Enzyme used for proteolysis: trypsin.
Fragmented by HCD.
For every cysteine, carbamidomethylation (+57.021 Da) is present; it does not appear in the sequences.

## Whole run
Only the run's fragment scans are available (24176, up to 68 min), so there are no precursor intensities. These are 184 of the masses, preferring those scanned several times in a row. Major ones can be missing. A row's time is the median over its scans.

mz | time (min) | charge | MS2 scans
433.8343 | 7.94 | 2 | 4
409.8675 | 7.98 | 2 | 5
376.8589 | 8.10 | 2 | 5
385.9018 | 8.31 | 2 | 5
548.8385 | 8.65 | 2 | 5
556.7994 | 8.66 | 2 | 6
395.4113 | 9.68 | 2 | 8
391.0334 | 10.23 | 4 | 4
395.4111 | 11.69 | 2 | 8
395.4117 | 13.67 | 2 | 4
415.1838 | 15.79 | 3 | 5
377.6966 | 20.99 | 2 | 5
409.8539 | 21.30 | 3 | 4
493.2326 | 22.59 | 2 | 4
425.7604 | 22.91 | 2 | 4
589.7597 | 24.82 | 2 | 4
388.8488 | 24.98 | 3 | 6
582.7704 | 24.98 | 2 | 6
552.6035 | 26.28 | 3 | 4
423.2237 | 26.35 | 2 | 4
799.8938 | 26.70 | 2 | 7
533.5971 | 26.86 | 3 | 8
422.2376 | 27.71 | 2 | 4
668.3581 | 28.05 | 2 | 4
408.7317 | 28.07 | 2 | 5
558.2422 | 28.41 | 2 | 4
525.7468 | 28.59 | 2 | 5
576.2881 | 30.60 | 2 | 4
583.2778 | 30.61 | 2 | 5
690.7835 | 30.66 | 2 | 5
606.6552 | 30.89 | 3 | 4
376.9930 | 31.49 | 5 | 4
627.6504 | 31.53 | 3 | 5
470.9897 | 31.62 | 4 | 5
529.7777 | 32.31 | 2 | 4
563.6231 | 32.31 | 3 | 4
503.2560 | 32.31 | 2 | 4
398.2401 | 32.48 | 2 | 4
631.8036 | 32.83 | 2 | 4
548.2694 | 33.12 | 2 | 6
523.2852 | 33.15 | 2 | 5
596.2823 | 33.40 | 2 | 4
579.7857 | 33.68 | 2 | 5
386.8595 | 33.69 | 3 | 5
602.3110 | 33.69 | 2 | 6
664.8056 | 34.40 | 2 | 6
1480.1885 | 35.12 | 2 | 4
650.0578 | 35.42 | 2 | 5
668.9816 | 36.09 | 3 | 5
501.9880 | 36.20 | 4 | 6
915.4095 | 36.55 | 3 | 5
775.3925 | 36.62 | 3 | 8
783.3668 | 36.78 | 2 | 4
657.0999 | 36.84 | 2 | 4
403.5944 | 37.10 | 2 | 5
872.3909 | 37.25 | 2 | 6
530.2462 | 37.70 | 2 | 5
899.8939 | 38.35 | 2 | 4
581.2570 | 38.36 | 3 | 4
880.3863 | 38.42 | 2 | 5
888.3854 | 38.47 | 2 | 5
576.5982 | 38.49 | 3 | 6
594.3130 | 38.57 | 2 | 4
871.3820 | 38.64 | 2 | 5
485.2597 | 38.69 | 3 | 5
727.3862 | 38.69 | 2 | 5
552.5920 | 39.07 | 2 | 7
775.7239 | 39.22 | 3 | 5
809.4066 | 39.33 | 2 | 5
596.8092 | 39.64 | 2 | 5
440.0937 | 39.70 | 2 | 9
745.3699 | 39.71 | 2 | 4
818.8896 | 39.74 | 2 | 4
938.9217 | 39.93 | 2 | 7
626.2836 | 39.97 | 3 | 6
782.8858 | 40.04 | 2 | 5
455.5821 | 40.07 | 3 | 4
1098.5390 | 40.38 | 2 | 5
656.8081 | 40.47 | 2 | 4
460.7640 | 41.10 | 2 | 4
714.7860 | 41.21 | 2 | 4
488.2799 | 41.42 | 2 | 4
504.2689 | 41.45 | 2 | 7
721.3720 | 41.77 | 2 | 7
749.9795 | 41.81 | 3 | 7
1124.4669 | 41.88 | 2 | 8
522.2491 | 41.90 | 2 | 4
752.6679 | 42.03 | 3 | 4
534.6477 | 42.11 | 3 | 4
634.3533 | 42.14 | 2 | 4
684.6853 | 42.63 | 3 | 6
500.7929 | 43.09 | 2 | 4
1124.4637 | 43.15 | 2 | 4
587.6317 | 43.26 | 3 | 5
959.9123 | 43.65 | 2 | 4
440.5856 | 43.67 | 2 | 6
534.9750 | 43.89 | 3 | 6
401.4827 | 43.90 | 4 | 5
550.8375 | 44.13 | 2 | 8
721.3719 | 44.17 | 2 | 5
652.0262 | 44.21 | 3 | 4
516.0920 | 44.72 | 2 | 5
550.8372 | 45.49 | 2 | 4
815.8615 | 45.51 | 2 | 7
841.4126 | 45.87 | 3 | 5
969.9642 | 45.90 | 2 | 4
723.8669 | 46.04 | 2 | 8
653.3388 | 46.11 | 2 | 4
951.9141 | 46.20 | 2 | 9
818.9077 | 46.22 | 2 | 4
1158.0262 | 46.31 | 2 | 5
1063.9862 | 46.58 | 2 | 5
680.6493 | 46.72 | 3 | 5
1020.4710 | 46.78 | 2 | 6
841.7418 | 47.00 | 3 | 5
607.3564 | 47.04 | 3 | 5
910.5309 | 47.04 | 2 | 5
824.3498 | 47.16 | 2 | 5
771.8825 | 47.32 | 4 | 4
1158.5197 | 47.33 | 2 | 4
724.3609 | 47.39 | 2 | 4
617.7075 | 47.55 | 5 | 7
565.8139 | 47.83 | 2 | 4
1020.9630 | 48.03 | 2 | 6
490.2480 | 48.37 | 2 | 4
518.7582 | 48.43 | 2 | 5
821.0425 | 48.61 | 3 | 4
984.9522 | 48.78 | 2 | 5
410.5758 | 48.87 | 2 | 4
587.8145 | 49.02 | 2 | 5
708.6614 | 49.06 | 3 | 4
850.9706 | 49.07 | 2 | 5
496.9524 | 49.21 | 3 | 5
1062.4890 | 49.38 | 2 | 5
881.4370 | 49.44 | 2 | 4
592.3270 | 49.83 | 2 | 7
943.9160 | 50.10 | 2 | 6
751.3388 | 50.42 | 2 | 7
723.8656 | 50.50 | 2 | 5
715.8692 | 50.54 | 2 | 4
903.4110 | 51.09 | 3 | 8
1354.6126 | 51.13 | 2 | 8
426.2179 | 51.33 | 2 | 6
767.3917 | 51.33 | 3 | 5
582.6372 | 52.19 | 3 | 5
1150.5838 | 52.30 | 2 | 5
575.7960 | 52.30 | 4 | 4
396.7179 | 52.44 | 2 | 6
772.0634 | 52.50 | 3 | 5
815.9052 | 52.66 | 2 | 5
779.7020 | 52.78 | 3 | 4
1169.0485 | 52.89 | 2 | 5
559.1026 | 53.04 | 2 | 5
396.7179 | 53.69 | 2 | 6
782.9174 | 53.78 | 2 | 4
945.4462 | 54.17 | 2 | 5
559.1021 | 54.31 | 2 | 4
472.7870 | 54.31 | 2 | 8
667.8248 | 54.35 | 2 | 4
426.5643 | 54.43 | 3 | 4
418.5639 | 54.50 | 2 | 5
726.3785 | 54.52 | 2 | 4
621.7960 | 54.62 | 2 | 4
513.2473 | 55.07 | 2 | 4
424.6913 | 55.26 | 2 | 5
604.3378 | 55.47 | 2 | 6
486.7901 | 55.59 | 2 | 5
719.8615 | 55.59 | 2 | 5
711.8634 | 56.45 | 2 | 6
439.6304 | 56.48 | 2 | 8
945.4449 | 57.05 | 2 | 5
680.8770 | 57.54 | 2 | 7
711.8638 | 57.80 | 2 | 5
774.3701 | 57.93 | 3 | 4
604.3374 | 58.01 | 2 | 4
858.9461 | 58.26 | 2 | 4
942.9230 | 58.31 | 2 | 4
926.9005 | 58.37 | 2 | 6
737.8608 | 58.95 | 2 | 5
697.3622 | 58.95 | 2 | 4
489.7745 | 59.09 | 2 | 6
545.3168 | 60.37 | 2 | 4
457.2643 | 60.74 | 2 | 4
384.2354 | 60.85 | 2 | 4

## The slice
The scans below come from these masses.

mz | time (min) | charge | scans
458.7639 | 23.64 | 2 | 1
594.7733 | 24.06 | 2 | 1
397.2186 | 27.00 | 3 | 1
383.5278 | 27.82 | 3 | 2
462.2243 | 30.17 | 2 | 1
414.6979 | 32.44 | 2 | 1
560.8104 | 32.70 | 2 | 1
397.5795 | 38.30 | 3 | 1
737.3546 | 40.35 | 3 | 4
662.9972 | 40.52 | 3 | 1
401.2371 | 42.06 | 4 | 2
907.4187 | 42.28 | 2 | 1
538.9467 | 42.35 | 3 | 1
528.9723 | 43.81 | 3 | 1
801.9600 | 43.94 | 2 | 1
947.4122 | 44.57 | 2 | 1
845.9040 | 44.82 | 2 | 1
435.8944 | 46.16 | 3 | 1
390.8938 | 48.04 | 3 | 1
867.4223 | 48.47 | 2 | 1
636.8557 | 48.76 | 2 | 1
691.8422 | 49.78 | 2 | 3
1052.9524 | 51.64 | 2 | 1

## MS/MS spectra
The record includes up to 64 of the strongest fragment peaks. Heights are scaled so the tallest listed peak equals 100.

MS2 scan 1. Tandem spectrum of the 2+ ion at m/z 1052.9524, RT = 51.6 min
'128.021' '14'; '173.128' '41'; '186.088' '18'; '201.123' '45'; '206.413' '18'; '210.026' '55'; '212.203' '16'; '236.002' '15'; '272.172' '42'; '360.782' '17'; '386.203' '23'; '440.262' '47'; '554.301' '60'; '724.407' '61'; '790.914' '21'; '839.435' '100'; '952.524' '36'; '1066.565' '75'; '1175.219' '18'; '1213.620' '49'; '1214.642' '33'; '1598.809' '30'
Top hit: no confident match

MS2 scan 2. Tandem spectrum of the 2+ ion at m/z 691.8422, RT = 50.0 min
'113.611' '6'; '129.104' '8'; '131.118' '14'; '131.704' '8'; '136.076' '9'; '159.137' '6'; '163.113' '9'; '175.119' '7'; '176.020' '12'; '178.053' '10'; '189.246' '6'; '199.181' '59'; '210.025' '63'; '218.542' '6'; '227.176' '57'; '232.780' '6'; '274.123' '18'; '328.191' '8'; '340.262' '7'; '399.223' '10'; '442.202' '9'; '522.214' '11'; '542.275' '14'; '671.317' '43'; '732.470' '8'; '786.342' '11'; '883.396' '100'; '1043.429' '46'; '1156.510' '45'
Top hit: LIICPDEGFYR (near certain, 99%)
Annotated peaks:
883.396  y7
199.181  a2
227.176  b2
1043.429  y8
1156.510  y9
671.317  y5
274.123  IC internal
542.275  y4
522.214  y8++
786.342  y6
442.202  y7++
136.076  imm Y
340.262  b3
175.119  y1

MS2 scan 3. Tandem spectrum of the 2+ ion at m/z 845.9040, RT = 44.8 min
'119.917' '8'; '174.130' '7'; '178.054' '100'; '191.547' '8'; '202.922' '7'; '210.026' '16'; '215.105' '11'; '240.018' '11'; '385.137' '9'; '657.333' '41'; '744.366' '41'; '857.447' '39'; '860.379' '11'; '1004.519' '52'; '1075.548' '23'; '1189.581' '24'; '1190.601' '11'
Top hit: VDESANAFLSPANAER (very likely, 90%)
Annotated peaks:
1004.519  y9
744.366  y7
657.333  y6
857.447  y8
1189.581  y11
1075.548  y10
215.105  b2

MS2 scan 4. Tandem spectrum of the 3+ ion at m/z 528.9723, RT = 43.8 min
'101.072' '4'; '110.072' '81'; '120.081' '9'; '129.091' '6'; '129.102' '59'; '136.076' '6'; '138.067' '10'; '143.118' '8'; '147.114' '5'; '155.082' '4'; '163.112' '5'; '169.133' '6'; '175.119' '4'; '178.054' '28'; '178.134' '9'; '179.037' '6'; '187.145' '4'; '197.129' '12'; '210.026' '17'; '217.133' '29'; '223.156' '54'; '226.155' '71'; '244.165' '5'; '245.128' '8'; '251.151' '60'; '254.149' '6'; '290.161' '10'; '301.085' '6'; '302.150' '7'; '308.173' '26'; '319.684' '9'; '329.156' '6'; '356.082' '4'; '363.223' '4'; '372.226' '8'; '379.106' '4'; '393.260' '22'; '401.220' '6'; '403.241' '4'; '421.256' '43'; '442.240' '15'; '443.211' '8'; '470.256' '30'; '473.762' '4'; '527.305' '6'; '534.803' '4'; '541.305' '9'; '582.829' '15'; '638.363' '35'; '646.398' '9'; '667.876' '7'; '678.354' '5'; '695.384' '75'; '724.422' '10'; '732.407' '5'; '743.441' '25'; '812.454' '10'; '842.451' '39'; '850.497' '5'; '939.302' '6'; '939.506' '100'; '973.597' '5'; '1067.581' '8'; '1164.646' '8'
Top hit: HLGIPKPFGPVIN[-17.0265]GR (likely, 70%)
Annotated peaks:
939.506  y9
110.072  imm H
695.384  y7
226.155  PK internal
251.151  b2
223.156  a2
421.256  b4
842.451  y8
638.363  y6
470.256  y9++
217.133  PF-CO internal
308.173  b3
393.260  a4
442.240  y4
582.829  y11++
197.129  PV internal
724.422  y14++
290.161  b3-H2O
646.398  b6
120.081  imm F
541.305  y5
319.684  y6++
1164.646  y11
372.226  b7++
245.128  PF internal
302.150  PFG internal
667.876  y13++
254.149  GPV internal
401.220  FGPV internal
169.133  PV-CO internal
329.156  y3
678.354  y7-NH3
155.082  GP internal
403.241  b4-H2O
175.119  y1
363.223  b7-H2O++

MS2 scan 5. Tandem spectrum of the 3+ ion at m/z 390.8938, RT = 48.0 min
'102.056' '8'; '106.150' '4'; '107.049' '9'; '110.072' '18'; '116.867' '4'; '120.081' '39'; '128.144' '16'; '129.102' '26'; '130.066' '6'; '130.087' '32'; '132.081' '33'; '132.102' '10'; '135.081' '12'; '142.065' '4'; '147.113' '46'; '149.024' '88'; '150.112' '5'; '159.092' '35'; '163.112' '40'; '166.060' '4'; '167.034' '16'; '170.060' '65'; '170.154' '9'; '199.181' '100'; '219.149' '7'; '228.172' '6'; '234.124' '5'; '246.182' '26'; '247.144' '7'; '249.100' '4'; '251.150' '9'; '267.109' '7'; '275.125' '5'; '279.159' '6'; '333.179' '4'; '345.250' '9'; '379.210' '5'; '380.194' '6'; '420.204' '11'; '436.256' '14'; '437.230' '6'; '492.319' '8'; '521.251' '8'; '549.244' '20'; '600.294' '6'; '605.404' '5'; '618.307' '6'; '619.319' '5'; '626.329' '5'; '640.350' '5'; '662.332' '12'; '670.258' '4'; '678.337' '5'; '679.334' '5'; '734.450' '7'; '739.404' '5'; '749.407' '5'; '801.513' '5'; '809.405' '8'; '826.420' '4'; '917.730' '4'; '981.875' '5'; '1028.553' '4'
Top hit: WLHELFVVK (near certain, 99%)
Annotated peaks:
147.113  y1
120.081  imm F
159.092  imm W
130.087  y1-NH3
246.182  y2
129.102  y1-H2O
110.072  imm H
436.256  y7++
345.250  y3
492.319  y4
102.056  imm E
734.450  y6
380.194  LHE internal
437.230  b3
228.172  y2-H2O
605.404  y5
826.420  b6

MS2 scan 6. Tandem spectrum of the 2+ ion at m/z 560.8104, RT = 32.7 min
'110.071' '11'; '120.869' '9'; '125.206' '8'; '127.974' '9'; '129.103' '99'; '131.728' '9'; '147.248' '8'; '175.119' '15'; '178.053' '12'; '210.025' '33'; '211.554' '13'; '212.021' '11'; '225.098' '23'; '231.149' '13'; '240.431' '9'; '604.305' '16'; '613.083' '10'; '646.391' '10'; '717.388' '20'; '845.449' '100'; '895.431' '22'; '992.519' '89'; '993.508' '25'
Top hit: KFGALSENVR (near certain, 99%)
Annotated peaks:
845.449  y8
992.519  y9
717.388  y6
604.305  y5
175.119  y1

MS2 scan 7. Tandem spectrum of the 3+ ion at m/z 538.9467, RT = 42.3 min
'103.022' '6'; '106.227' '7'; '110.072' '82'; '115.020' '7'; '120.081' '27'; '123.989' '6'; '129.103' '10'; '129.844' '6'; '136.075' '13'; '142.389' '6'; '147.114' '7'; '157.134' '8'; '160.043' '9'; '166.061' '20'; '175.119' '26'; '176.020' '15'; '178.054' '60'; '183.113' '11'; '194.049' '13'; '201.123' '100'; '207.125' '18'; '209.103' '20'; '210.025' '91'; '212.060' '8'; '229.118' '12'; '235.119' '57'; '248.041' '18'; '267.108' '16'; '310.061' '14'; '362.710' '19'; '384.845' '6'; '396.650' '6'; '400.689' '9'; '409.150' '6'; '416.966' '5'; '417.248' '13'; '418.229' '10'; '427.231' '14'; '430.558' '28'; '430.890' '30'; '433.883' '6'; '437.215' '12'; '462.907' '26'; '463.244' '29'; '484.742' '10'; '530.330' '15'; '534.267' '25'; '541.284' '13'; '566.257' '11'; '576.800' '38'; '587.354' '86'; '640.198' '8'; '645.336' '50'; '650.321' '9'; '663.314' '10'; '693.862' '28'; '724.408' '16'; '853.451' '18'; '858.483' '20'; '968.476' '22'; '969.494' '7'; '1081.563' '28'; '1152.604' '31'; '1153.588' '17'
Top hit: DLPHALDEHGLIER (near certain, 99%)
Annotated peaks:
201.123  a2
587.354  y5
110.072  imm H
235.119  PH internal
645.336  y11++
576.800  y10++
1152.604  y10
430.890  y11+++ 13C
463.244  y12+++ 13C
430.558  y11+++
1081.563  y9
693.862  y12++
462.907  y12+++
175.119  y1
534.267  b5
968.476  y8
209.103  HA internal
362.710  y6++
853.451  y7
207.125  PH-CO internal
724.408  y6
267.108  EH internal
530.330  y4
427.231  y7++
417.248  y3
541.284  y9++
229.118  b2
437.215  b8-H2O++
418.229  y7-H2O++
663.314  PHALDE internal
484.742  y8++

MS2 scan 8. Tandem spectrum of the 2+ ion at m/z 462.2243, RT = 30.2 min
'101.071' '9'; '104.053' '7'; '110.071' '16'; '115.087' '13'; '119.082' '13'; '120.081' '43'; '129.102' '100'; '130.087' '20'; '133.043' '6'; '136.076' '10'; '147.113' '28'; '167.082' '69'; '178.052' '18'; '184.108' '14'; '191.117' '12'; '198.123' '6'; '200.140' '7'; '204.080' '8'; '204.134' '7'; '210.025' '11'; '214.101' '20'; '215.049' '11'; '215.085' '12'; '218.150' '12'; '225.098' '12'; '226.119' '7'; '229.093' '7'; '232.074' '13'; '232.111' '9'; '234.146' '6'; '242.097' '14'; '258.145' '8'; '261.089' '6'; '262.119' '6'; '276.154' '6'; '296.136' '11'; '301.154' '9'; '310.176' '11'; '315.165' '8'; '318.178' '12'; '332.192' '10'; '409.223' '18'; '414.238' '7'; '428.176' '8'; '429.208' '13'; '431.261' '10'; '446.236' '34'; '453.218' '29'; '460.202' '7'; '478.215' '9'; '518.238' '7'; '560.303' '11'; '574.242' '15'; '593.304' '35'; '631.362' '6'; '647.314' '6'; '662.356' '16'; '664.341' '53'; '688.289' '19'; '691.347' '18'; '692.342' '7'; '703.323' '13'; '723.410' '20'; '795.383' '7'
Top hit: QMAFNNAK (near certain, 99%)
Annotated peaks:
129.102  y1-H2O
664.341  y6
120.081  imm F
593.304  y5
446.236  y4
453.218  precursor-H2O++
147.113  y1
130.087  y1-NH3
688.289  b6-H2O
574.242  b5-H2O
242.097  b2-H2O
429.208  y4-NH3
218.150  y2
332.192  y3
232.111  a2
101.071  a1
478.215  b4
315.165  y3-NH3
460.202  b4-H2O
104.053  imm M
200.140  y2-H2O
795.383  y7
647.314  y6-NH3

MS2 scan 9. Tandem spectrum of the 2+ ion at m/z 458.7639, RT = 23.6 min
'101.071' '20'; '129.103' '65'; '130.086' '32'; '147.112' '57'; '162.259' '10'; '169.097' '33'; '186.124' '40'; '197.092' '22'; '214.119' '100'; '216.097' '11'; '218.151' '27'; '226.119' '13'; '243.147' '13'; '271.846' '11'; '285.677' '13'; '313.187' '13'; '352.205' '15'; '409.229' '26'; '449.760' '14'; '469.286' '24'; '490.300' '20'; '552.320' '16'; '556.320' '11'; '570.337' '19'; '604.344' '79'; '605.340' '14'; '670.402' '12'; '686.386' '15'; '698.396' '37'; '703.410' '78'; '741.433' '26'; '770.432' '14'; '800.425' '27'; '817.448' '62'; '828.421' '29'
Top hit: VNVNTNKK (near certain, 99%)
Annotated peaks:
214.119  b2
604.344  y5
703.410  y6
129.103  y1-H2O
817.448  y7
147.112  y1
186.124  a2
130.086  y1-NH3
800.425  y7-NH3
409.229  y7++
197.092  b2-NH3
490.300  y4
686.386  y6-NH3
352.205  y6++
449.760  precursor-H2O++
313.187  b3
243.147  NK internal
216.097  NT internal

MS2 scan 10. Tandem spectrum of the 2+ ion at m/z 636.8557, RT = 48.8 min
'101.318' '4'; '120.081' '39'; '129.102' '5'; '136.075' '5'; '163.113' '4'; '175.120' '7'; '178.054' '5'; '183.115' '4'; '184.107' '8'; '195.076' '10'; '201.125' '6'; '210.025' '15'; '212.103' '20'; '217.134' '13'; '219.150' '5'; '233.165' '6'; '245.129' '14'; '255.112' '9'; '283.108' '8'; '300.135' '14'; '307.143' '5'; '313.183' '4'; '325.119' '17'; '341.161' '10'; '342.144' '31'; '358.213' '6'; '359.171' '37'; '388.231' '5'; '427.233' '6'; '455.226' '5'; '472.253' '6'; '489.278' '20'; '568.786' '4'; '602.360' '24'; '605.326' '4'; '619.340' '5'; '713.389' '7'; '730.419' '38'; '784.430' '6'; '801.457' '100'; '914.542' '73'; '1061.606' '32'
Top hit: NPFLAQITVNR (near certain, 99%)
Annotated peaks:
801.457  y7
914.542  y8
120.081  imm F
730.419  y6
359.171  b3
1061.606  y9
342.144  b3-NH3
602.360  y5
489.278  y4
212.103  b2
245.129  PF internal
217.134  PF-CO internal
195.076  b2-NH3
341.161  b3-H2O
184.107  a2
175.120  y1
713.389  y6-NH3
201.125  TV internal
358.213  PFL internal
472.253  b4
784.430  b7
388.231  y3
455.226  b4-NH3

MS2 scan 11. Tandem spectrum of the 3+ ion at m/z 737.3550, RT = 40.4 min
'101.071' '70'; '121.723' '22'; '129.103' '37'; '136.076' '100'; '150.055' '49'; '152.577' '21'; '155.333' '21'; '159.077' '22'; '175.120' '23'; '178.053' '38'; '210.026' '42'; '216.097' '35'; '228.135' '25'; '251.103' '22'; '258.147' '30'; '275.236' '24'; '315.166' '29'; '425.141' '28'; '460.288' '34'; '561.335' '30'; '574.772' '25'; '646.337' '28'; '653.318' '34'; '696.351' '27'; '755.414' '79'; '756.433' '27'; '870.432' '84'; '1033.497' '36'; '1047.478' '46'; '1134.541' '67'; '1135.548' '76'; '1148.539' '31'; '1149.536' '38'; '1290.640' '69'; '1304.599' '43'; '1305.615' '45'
Top hit: none found

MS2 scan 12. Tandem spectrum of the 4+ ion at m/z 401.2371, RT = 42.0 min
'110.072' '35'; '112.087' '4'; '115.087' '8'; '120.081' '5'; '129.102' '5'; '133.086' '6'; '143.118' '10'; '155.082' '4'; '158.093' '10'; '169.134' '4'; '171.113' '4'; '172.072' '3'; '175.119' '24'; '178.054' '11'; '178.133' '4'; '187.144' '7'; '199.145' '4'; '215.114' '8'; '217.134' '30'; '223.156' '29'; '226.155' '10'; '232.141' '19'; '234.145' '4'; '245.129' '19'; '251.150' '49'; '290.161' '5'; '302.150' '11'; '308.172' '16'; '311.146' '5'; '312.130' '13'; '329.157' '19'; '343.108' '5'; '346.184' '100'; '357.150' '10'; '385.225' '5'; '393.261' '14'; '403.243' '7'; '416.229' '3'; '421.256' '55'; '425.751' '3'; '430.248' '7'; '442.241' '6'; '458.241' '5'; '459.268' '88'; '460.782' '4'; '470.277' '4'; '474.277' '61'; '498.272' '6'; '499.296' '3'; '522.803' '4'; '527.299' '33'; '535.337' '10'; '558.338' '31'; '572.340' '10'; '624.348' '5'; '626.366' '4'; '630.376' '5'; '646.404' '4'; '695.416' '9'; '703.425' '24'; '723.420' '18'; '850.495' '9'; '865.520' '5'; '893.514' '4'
Top hit: HLGIPKPFGPVINGR (near certain, 99%)
Annotated peaks:
346.184  y3
459.268  y4
474.277  b9++
421.256  b4
251.150  b2
110.072  imm H
527.299  PKPFG internal
558.338  y5
217.134  PF-CO internal
223.156  a2
175.119  y1
232.141  y2
329.157  y3-NH3
245.129  PF internal
308.172  b3
393.261  a4
302.150  PFG internal
158.093  y1-NH3
572.340  b11++
143.118  LG-CO internal
226.155  PK internal
215.114  y2-NH3
403.243  b4-H2O
430.248  y8++
442.241  y4-NH3
498.272  PFGPV internal
120.081  imm F
290.161  b3-H2O
624.348  PKPFGP internal
470.277  PKPF internal
155.082  GP internal
522.803  b10++
646.404  b6
171.113  LG internal
112.087  imm R-NH3
172.072  NG internal

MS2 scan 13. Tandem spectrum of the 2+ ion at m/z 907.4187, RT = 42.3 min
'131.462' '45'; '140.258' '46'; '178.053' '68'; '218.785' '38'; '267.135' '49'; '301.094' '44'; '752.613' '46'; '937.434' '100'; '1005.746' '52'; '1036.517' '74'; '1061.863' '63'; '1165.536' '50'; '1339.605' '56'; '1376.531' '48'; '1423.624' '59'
Top hit: IDVM[+15.9949]SSEVVDSNPYSR (very likely, 90%)
Annotated peaks:
937.434  y8
1036.517  y9
1339.605  y12
1165.536  y10

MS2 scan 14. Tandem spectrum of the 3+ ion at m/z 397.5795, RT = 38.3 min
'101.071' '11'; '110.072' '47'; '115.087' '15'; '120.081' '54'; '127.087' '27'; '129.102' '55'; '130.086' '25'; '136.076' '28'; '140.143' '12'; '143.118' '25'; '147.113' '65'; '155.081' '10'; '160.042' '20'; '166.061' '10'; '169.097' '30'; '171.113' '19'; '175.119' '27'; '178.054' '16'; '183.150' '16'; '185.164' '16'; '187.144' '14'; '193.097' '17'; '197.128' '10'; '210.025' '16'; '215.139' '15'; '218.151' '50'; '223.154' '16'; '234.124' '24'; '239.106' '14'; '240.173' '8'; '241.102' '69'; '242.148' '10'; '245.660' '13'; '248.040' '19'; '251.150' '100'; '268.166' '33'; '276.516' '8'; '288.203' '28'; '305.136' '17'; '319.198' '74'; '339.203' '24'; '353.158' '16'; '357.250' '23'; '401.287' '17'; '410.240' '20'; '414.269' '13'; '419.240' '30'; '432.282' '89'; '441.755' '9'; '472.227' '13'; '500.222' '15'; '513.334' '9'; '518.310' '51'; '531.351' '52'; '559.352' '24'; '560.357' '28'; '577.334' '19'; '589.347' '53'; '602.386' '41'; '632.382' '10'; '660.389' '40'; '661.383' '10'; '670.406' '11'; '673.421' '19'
Top hit: LHPAVAAVLTAK (near certain, 99%)
Annotated peaks:
251.150  b2
432.282  y4
319.198  y3
147.113  y1
129.102  y1-H2O
589.347  b6
531.351  y5
518.310  b5
218.151  y2
110.072  imm H
602.386  y6
660.389  b7
268.166  PAV internal
419.240  b4
169.097  PA internal
143.118  AV-CO internal
130.086  y1-NH3
339.203  PAVA internal
410.240  PAVAA internal
673.421  y7
171.113  AV internal
223.154  a2
215.139  LT internal
187.144  LT-CO internal
414.269  y4-H2O
197.128  LT-H2O internal
242.148  AVA internal
Likely co-fragmented peptide: HSQFIGYPIK/3 at m/z 397.22, with b3 353.158, y3 357.250, b4 500.222, y5 577.334

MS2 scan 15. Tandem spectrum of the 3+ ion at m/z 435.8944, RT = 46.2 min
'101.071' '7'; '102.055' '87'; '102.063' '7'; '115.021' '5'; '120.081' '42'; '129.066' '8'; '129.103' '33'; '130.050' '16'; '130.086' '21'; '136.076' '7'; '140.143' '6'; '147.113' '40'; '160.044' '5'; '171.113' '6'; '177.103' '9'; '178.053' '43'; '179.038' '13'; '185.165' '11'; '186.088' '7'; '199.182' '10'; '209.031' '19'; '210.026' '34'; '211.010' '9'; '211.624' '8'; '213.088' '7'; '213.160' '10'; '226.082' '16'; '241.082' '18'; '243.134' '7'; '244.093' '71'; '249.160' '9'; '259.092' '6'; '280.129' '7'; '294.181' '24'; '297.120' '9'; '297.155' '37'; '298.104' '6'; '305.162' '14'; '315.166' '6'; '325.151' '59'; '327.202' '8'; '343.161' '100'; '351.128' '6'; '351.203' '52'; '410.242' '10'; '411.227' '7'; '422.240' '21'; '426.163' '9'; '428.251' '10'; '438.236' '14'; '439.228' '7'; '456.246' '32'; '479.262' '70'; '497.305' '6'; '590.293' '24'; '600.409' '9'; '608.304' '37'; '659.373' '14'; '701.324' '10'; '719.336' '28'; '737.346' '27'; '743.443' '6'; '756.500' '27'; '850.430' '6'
Top hit: ENVLIEEGAGFK (near certain, 99%)
Annotated peaks:
343.161  b3
102.055  a1
244.093  b2
479.262  y5
325.151  b3-H2O
351.203  y3
120.081  imm F
147.113  y1
608.304  y6
129.103  y1-H2O
456.246  b4
719.336  y7-H2O
737.346  y7
590.293  y6-H2O
294.181  y2
422.240  y4
130.086  y1-NH3
241.082  EE-H2O internal
226.082  b2-H2O
438.236  b4-H2O
185.165  VL-CO internal
213.160  VL internal
428.251  a4
327.202  NVL internal
129.066  GA internal
211.624  y4++
101.071  GA-CO internal
186.088  GAG internal
243.134  IE internal
259.092  EE internal
850.430  y8
315.166  a3

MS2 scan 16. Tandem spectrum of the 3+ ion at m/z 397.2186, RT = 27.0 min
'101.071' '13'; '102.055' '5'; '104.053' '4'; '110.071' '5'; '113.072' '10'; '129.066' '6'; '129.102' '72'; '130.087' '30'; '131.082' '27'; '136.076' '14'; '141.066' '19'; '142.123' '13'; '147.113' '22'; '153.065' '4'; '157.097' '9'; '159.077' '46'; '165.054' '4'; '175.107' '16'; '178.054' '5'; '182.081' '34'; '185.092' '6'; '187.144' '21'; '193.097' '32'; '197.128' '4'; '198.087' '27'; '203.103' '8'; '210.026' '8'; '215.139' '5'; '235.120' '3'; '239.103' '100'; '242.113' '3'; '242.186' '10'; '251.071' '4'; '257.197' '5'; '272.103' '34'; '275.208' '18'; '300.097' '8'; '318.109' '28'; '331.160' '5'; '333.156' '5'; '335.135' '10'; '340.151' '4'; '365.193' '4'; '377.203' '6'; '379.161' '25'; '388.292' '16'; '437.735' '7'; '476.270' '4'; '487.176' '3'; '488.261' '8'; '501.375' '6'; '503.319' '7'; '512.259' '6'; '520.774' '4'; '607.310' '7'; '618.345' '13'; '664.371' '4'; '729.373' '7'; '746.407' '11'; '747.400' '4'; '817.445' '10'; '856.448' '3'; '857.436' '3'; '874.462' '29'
Top hit: ITTGAQDDLKK (near certain, 99%)
Annotated peaks:
129.102  y1-H2O
130.087  y1-NH3
874.462  y8
147.113  y1
187.144  a2
275.208  y2
388.292  y3
101.071  imm Q
618.345  y5
746.407  y6
817.445  y7
488.261  y9++
503.319  y4
729.373  y6-NH3
437.735  y8++
215.139  b2
331.160  TTGA internal
257.197  y2-H2O
365.193  y6-NH3++
197.128  b2-H2O
856.448  y8-H2O
857.436  y8-NH3

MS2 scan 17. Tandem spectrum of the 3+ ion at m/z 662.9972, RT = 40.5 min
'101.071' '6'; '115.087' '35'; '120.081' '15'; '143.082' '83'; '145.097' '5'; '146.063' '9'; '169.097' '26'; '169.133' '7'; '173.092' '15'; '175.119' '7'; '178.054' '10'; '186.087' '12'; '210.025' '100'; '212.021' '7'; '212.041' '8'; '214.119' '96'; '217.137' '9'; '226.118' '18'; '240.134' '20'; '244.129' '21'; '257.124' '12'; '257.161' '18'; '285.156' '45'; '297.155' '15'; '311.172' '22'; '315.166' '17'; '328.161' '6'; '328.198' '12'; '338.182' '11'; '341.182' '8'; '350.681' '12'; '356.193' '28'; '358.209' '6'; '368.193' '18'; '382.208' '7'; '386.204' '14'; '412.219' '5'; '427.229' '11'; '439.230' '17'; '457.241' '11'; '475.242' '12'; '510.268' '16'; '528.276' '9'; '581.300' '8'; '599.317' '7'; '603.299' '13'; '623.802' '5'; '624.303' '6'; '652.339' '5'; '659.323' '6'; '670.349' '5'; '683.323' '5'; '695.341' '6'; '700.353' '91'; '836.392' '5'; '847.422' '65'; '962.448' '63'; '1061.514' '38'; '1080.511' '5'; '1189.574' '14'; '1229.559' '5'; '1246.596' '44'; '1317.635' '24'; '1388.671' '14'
Top hit: AAAAAATAAAGQVDFPGAHYR (near certain, 99%)
Annotated peaks:
214.119  b3
700.353  y6
143.082  b2
847.422  y7
962.448  y8
285.156  b4
1246.596  y11
1061.514  y9
115.087  a2
356.193  b5
1317.635  y12
244.129  AAT internal
226.118  PGA internal
257.161  a4
315.166  AAAT internal
510.268  b7-H2O
120.081  imm F
173.092  AT internal
1189.574  y10
1388.671  y13
603.299  y5
475.242  y3
350.681  y6++
186.087  GQ internal
257.124  AGQ internal
328.198  a5
338.182  y2
427.229  b6
528.276  b7
581.300  b8-H2O
599.317  b8
175.119  y1
659.323  y12++
101.071  imm Q
624.303  y11++ 13C
328.161  AAGQ internal
670.349  b9
145.097  AT-CO internal
1229.559  y11-NH3
652.339  b9-H2O
683.323  y6-NH3
623.802  y11++

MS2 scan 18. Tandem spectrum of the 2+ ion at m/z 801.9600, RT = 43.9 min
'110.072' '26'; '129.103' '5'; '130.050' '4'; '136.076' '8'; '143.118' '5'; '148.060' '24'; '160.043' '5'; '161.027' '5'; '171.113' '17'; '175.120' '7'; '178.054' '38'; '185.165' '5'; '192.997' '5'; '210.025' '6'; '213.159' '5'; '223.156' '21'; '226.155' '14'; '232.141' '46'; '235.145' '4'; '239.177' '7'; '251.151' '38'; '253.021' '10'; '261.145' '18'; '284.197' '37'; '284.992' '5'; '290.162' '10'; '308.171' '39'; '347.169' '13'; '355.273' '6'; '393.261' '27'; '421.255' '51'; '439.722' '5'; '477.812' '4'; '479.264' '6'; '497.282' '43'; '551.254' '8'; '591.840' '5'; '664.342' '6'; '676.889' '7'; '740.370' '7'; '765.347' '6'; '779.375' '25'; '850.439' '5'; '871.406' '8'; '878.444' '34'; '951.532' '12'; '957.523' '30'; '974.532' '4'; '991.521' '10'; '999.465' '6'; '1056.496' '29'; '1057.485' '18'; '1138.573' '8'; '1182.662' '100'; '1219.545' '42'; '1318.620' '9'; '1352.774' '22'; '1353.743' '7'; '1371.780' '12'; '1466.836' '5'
Relative to scan 12, this peptide measures about 0.99 Da heavier. Recurring here: scan 12's b2, b3, b4, y1 and y2. Moved by the same mass: that scan's y3 to 347.169.
Top hit: HLGIPKPFGPVIN[+0.9840]GR (near certain, 99%)
Annotated peaks:
1182.662  y11
421.255  b4
232.141  y2
308.171  b3
251.151  b2
284.197  LGI internal
957.523  y9
393.261  a4
110.072  imm H
1352.774  y13
223.156  a2
171.113  LG internal
226.155  PK internal
347.169  y3
1371.780  b13
290.162  b3-H2O
676.889  y13++
175.120  y1
479.264  y9++
591.840  y11++
213.159  VI internal
143.118  LG-CO internal
185.165  VI-CO internal

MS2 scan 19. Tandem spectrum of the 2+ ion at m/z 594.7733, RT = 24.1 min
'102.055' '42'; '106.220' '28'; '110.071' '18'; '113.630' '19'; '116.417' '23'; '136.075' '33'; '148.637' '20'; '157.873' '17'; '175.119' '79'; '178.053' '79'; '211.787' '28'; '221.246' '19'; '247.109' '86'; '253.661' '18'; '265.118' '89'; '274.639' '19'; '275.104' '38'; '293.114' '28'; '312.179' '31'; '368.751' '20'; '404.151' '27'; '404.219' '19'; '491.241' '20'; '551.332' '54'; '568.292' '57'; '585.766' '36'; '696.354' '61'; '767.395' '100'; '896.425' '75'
Top hit: EYEAQQQHR (near certain, 99%)
Annotated peaks:
767.395  y6
265.118  a2
175.119  y1
896.425  y7
696.354  y5
568.292  y4
102.055  a1
275.104  b2-H2O
585.766  precursor-H2O++
136.075  imm Y
312.179  y2
293.114  b2
404.151  b3-H2O
110.071  imm H

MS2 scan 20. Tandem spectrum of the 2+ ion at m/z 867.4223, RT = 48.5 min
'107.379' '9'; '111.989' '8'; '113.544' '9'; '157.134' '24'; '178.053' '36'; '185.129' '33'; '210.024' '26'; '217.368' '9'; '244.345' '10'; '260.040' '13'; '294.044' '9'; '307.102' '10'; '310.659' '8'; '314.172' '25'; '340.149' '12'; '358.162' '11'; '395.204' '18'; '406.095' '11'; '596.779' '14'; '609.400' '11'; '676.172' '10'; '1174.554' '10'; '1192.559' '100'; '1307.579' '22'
Top hit: ALELDPSNGEALEGYR (very likely, 90%)
Annotated peaks:
1192.559  y11
185.129  b2
314.172  b3
157.134  a2
1307.579  y12
395.204  y3
596.779  y11++
340.149  ELD-H2O internal
358.162  ELD internal
1174.554  y11-H2O

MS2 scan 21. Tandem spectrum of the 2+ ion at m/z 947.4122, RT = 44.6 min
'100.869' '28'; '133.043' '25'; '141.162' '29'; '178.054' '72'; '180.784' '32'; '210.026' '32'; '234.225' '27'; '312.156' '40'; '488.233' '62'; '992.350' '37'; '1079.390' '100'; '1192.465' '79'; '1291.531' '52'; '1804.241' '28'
Top hit: ETVCIVLSDDNCPDEK (very likely, 90%)
Annotated peaks:
1079.390  y9
1192.465  y10
488.233  y4
1291.531  y11
312.156  b3-H2O
992.350  y8
133.043  imm C(cam)

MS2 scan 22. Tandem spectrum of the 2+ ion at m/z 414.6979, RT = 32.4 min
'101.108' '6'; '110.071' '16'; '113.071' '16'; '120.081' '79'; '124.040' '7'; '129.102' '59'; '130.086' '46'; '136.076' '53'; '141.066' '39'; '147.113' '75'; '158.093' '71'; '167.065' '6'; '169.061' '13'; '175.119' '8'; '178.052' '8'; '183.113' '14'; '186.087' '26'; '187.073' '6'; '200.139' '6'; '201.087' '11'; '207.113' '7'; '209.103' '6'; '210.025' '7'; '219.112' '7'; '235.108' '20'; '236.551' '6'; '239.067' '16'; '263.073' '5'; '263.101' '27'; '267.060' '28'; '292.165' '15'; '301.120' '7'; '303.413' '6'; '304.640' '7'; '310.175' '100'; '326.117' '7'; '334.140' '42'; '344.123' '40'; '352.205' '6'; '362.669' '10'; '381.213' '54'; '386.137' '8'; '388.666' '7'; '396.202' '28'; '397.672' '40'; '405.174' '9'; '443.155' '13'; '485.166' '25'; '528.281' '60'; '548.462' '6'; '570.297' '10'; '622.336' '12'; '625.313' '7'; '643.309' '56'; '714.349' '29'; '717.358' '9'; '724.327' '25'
Top hit: NADFAYK (near certain, 99%)
Annotated peaks:
310.175  y2
120.081  imm F
147.113  y1
158.093  a2
528.281  y4
129.102  y1-H2O
643.309  y5
381.213  y3
136.076  imm Y
130.086  y1-NH3
334.140  ADF internal
714.349  y6
263.101  DF internal
186.087  b2
235.108  AY internal
292.165  y2-H2O
169.061  b2-NH3
405.174  ADFA internal
207.113  AY-CO internal
219.112  FA internal
101.108  imm K
187.073  AD internal

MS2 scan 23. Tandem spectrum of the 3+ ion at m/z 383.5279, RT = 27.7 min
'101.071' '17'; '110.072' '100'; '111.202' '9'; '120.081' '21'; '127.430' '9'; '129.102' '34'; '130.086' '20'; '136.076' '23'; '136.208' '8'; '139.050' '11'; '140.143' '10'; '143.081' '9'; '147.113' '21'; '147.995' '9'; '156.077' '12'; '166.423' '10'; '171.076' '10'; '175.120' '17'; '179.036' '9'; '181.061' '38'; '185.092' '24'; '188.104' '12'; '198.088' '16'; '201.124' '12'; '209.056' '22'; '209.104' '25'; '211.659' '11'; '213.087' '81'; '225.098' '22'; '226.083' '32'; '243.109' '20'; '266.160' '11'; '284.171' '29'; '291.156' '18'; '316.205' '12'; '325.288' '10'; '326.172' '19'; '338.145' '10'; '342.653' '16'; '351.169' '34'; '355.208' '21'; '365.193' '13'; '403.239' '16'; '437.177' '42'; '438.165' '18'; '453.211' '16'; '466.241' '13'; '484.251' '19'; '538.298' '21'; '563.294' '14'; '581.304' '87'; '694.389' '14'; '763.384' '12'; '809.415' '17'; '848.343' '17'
Top hit: QNPDLPEAHK (near certain, 99%)
Annotated peaks:
110.072  imm H
581.304  y5
213.087  PD internal
437.177  b4-H2O
129.102  y1-H2O
226.083  b2-NH3
284.171  y2
209.104  AH internal
185.092  PD-CO internal
225.098  b2-H2O
147.113  y1
355.208  y3
243.109  b2
130.086  y1-NH3
484.251  y4
326.172  PDL internal
438.165  b4-NH3
291.156  y5++
101.071  a1
809.415  y7
694.389  y6
563.294  y5-H2O
466.241  y4-H2O
266.160  y2-H2O
338.145  EAH internal

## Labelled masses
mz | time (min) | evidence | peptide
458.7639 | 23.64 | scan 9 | VNVNTNKK
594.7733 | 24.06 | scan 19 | EYEAQQQHR
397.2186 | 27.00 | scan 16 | ITTGAQDDLKK
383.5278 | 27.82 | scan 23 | QNPDLPEAHK
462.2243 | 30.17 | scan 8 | QMAFNNAK
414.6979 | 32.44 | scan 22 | NADFAYK
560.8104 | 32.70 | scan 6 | KFGALSENVR
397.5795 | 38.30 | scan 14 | LHPAVAAVLTAK
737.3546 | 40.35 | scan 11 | not assigned
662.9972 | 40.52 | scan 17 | AAAAAATAAAGQVDFPGAHYR
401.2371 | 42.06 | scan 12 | HLGIPKPFGPVINGR
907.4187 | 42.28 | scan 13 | IDVM[+15.9949]SSEVVDSNPYSR
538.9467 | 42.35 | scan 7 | DLPHALDEHGLIER
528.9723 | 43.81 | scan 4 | HLGIPKPFGPVIN[-17.0265]GR (uncertain)
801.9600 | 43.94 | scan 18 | HLGIPKPFGPVIN[+0.9840]GR
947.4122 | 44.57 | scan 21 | ETVCIVLSDDNCPDEK
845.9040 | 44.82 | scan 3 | VDESANAFLSPANAER
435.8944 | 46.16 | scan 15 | ENVLIEEGAGFK
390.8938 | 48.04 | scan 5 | WLHELFVVK
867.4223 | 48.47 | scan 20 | ALELDPSNGEALEGYR
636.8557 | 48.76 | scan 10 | NPFLAQITVNR
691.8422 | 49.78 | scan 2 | LIICPDEGFYR
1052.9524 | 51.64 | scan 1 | not assigned